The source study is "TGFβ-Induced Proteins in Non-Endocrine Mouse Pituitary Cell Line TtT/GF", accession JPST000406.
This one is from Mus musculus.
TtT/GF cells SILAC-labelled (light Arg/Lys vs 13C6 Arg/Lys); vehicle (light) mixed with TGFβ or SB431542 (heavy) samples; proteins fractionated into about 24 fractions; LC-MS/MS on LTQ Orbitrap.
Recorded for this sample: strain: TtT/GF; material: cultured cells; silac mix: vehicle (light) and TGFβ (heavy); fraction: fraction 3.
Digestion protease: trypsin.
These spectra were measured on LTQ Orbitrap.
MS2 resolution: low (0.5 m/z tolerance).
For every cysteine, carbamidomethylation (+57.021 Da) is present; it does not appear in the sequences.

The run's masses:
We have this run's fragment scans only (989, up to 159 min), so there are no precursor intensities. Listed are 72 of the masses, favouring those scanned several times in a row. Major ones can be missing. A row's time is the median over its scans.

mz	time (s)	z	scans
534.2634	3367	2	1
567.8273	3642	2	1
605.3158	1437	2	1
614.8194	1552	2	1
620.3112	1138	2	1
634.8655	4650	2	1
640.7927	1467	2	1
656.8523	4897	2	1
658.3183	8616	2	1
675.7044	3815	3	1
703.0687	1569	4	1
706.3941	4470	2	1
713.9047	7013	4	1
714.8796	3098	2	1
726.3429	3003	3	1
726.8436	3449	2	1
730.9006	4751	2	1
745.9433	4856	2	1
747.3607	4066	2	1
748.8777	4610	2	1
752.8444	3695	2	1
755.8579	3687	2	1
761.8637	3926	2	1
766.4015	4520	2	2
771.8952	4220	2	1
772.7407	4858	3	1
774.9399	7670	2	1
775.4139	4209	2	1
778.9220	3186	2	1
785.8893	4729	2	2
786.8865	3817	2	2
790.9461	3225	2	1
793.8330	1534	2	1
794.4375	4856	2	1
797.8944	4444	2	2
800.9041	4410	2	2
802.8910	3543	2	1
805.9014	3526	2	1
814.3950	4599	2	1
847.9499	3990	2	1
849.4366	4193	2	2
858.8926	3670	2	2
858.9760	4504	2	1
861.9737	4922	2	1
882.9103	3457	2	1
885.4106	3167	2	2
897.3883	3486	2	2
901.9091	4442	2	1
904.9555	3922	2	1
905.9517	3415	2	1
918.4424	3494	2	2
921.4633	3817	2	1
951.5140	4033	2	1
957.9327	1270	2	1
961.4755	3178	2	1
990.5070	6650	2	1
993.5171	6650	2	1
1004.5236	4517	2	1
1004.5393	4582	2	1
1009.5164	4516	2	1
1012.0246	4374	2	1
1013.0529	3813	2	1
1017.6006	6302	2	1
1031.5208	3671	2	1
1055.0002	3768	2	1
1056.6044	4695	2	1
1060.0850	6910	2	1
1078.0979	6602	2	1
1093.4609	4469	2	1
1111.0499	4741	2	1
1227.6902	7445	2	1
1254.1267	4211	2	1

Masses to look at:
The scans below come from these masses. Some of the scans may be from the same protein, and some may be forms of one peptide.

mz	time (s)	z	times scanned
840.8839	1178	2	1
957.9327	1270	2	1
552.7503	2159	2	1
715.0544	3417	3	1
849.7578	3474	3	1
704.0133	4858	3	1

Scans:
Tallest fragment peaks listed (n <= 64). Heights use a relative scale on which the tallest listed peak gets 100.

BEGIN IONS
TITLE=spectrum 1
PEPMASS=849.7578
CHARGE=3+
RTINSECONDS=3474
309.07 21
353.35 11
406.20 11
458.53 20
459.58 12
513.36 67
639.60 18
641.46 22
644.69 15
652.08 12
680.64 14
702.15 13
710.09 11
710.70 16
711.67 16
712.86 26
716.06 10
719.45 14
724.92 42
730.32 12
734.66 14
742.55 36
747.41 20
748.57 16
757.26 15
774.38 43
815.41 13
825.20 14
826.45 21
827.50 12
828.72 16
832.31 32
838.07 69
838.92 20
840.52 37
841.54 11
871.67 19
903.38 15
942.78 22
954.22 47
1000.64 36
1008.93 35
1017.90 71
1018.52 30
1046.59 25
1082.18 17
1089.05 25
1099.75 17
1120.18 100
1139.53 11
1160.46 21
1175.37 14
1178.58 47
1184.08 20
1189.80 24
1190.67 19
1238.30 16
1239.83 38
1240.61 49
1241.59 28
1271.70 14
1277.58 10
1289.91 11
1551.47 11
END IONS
Explained peaks:
1120.18: b19(2+)
1017.90: b17(2+)
513.36: y4
954.22: b16(2+)
774.38: b13(2+)
724.92: b12(2+)
742.55: y6
1000.64: y8
1089.05: y18(2+)
1046.59: b18(2+)
641.46: y5
1184.08: b20(2+)
871.67: y7
1099.75: y9
1175.37: b20-H2O(2+)
353.35: b3-H2O
716.06: b12-H2O(2+)
Top hit: LQEDK[+6.0201]EQMAQQLVEETQGFQR[+6.0201]
Confidence: high
Protein: Plectin (Plec, Q9QXS1)

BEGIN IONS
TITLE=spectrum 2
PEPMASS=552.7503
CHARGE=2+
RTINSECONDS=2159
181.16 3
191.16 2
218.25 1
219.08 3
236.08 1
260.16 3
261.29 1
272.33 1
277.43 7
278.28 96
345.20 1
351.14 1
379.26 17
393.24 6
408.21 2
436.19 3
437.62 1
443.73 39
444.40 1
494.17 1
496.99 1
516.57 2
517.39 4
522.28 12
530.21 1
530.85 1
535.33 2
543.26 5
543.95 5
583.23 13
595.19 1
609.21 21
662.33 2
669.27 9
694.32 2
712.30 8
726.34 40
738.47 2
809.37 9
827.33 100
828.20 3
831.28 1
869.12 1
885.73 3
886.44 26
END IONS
Explained peaks:
827.33: b7
278.28: y2
726.34: y6
443.73: y7(2+)
886.44: y7
379.26: b3
583.23: b5
522.28: y4
809.37: b7-H2O
669.27: y5
712.30: b6
393.24: y3
543.95: prec-H2O(2+)
517.39: y8(2+)
436.19: b4
260.16: y2-H2O
828.20: b7 M+1
181.16: y1
219.08: b2
191.16: a2
Top hit: AFCGFEDPR[+6.0201]
Confidence: high
Protein: Plectin (Plec, Q9QXS1)

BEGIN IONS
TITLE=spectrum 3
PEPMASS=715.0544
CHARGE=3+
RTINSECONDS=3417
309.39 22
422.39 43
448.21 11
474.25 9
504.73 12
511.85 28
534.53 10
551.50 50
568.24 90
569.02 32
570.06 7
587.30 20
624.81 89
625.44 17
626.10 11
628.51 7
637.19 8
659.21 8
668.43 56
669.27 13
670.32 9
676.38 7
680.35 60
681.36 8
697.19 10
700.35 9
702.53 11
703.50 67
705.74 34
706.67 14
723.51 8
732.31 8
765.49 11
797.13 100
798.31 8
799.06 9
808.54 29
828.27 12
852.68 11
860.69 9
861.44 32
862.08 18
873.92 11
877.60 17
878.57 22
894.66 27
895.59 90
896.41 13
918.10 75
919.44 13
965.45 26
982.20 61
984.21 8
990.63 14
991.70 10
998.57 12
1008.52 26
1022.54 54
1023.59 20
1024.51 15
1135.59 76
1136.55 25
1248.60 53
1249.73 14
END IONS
Explained peaks:
797.13: b15(2+)
568.24: b11(2+)
895.59: y7
624.81: b12(2+)
1135.59: b11
918.10: b17(2+)
982.20: b18(2+)
680.35: y5
668.43: b13(2+)
1022.54: b10 or y18(2+)
1248.60: b12
551.50: y4
422.39: y3
861.44: b16(2+)
808.54: y6
511.85: b10(2+)
894.66: b8
1008.52: y8
1136.55: b11 M+1
309.39: y2
878.57: y7-NH3
877.60: b8-NH3 or y7-H2O
990.63: y8-H2O
896.41: y7 M+1
765.49: b7
852.68: b16-H2O(2+)
991.70: y8-H2O M+1
681.36: y5 M+1
723.51: b14-H2O(2+)
637.19: b6
732.31: b14(2+)
Top hit: VPAQQLQEAGILSQEELQR[+6.0201]
Confidence: high
Protein: Plectin (Plec, Q9QXS1)

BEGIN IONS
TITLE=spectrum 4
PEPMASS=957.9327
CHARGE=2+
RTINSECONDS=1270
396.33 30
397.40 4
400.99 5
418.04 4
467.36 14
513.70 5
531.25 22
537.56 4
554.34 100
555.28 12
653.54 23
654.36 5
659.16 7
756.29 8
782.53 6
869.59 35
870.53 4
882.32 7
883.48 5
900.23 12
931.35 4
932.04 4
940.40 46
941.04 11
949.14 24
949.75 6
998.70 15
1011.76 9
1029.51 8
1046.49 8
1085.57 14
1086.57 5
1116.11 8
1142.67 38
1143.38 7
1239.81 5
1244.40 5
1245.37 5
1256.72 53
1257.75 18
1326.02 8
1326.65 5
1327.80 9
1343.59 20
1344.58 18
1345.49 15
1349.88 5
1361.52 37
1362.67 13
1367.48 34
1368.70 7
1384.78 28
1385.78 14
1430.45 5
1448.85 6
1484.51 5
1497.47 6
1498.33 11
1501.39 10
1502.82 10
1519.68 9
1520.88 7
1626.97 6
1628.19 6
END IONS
Explained peaks:
554.34: y5
1256.72: y12
1142.67: y11
1361.52: b12
869.59: y8
396.33: y3
1384.78: y13
949.14: prec-H2O(2+)
653.54: y6
531.25: b4
1343.59: b12-H2O
1344.58: b12-H2O M+1
1257.75: y12 M+1
998.70: y9
467.36: y4
1085.57: y10
1385.78: y13 M+1
1362.67: b12 M+1
555.28: y5 M+1
1519.68: b14
1029.51: b9-NH3
756.29: b6-NH3
1046.49: b9
1520.88: b14 M+1
782.53: y7
1626.97: y15
1448.85: b13
654.36: y6 M+1
1086.57: y10 M+1
1239.81: y12-NH3
397.40: y3 M+1
870.53: y8 M+1
Top hit: CQEIQNGSESEVSASQR[+6.0201]
Confidence: high
Protein: Protein SGT1 homolog (Sugt1, Q9CX34)

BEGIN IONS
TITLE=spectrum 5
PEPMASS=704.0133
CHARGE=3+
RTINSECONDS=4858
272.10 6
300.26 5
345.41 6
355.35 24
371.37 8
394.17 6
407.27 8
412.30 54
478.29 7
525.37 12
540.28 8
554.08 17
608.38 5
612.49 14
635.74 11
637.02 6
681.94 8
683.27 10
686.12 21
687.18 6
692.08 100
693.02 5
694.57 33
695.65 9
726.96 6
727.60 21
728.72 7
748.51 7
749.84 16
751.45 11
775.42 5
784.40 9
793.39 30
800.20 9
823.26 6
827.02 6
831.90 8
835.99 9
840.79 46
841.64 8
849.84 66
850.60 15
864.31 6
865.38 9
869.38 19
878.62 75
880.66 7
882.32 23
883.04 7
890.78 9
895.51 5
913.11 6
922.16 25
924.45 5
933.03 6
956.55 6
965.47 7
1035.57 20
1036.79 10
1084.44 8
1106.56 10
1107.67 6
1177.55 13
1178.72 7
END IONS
Explained peaks:
692.08: b12(2+)
878.62: b16(2+)
849.84: b15(2+)
412.30: y4
840.79: y8
793.39: b14(2+)
922.16: b17(2+)
355.35: y3
727.60: y7
749.84: b13(2+)
612.49: y6
525.37: y5
635.74: b11(2+) or b6
784.40: b14-H2O(2+)
841.64: y8 M+1
681.94: y12(2+)
728.72: y7 M+1
748.51: b7
608.38: y11(2+)
895.51: b8
Top hit: EHAPSIIFMDEIDSIGSSR[+6.0201]
Confidence: high
Protein: 26S proteasome regulatory subunit 8 (Psmc5, P62196)

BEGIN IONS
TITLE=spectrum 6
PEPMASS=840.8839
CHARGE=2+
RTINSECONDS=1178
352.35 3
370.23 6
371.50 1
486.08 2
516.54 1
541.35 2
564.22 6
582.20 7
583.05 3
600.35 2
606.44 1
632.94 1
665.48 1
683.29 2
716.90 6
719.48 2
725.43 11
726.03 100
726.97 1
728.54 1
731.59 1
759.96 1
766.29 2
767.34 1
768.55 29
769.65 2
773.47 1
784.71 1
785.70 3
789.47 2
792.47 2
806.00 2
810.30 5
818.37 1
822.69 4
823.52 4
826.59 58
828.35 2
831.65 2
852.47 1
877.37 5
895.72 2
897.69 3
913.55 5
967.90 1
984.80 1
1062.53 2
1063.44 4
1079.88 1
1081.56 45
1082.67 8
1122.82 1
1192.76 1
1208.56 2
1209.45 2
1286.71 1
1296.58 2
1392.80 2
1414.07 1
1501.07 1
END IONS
Explained peaks:
726.03: y14(2+)
1081.56: y10
768.55: y7
1082.67: y10 M+1
582.20: b6-H2O
716.90: y14-H2O(2+)
913.55: b9
1063.44: y10-H2O
897.69: y8
583.05: b6-H2O M+1
600.35: b6
769.65: y7 M+1
Top hit: ETPGSQPSEPCSGVSR[+6.0201]
Confidence: high
Protein: Microtubule-associated protein 4 (Map4, P27546)

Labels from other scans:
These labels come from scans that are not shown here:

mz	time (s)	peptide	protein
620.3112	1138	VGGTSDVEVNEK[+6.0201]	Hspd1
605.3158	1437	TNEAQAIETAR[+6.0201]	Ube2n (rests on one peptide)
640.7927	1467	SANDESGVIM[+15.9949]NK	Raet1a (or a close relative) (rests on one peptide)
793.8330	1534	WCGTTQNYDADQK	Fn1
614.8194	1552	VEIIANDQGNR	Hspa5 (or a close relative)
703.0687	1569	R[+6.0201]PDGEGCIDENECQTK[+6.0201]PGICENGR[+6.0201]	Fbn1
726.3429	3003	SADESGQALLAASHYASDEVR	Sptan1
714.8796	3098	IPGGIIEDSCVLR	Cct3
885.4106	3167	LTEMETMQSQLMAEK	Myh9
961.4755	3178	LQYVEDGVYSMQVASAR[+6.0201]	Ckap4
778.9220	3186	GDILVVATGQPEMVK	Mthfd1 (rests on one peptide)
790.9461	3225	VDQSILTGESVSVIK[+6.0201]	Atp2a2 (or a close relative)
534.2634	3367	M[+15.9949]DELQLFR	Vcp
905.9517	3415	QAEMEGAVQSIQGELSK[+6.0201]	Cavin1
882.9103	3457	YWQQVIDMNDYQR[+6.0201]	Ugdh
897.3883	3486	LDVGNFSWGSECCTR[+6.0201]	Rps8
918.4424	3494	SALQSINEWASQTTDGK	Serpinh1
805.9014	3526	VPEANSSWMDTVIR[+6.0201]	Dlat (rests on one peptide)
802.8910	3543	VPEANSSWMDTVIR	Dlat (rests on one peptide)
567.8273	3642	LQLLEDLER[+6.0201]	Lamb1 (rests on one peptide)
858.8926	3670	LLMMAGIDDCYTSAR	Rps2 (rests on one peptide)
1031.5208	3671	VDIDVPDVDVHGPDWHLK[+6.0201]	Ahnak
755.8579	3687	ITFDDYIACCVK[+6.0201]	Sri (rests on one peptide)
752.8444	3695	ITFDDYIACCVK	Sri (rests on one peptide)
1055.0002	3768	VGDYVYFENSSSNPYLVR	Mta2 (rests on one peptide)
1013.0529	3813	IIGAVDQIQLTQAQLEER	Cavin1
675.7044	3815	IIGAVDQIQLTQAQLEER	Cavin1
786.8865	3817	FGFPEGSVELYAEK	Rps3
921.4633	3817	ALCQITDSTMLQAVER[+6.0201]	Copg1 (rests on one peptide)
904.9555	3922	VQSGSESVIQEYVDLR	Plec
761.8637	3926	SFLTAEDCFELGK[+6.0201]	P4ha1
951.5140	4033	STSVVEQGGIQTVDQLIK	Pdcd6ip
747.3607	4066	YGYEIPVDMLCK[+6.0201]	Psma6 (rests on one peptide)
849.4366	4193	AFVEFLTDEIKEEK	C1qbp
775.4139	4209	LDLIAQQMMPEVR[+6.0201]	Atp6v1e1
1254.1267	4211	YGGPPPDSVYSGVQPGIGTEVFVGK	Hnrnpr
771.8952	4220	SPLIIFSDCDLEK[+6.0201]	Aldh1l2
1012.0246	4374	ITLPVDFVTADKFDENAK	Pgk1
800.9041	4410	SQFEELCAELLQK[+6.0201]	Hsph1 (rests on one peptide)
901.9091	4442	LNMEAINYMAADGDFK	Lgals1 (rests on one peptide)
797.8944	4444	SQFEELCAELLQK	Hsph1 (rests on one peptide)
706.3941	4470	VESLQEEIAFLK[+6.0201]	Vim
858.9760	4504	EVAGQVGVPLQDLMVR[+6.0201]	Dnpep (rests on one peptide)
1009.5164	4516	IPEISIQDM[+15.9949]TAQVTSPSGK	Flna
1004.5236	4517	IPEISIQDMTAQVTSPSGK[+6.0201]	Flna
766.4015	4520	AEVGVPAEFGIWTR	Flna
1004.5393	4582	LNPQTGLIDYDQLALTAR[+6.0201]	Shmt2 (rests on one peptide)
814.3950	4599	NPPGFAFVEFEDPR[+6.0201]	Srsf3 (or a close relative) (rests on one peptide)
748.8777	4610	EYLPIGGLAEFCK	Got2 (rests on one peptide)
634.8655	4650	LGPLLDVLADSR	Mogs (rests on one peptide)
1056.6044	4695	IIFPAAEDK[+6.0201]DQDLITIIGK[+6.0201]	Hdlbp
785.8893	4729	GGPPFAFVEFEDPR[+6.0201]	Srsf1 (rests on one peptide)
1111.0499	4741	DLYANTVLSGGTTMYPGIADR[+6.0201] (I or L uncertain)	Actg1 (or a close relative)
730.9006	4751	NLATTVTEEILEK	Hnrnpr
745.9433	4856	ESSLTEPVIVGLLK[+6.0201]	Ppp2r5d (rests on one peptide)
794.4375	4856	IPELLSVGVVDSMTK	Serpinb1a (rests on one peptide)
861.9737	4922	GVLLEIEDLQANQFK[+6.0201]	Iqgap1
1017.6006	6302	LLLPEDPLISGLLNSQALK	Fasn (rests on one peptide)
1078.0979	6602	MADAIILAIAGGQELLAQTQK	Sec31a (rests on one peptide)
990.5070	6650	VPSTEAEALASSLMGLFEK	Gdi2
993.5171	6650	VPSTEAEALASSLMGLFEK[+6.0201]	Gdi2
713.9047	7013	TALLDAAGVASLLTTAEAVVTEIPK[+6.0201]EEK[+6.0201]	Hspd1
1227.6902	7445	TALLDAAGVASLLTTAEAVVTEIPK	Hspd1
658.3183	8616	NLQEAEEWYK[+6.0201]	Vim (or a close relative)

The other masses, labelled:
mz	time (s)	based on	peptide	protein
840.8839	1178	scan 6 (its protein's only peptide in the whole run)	ETPGSQPSEPCSGVSR[+6.0201]	Map4 (rests on one peptide)
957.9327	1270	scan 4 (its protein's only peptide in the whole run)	CQEIQNGSESEVSASQR[+6.0201]	Sugt1 (rests on one peptide)
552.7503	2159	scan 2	AFCGFEDPR[+6.0201]	Plec
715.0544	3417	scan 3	VPAQQLQEAGILSQEELQR[+6.0201]	Plec
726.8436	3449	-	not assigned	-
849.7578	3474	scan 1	LQEDK[+6.0201]EQMAQQLVEETQGFQR[+6.0201]	Plec
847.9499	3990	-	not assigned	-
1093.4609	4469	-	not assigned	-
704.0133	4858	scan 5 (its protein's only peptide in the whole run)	EHAPSIIFMDEIDSIGSSR[+6.0201]	Psmc5 (rests on one peptide)
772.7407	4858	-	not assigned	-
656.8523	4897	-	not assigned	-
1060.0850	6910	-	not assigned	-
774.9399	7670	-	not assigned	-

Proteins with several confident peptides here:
- Scans 1, 2 and 3: 3 peptides of Plectin (Plec, Q9QXS1). These scans cover residues 2491-2511, 2797-2815 and 4499-4507 of its 4691 residues.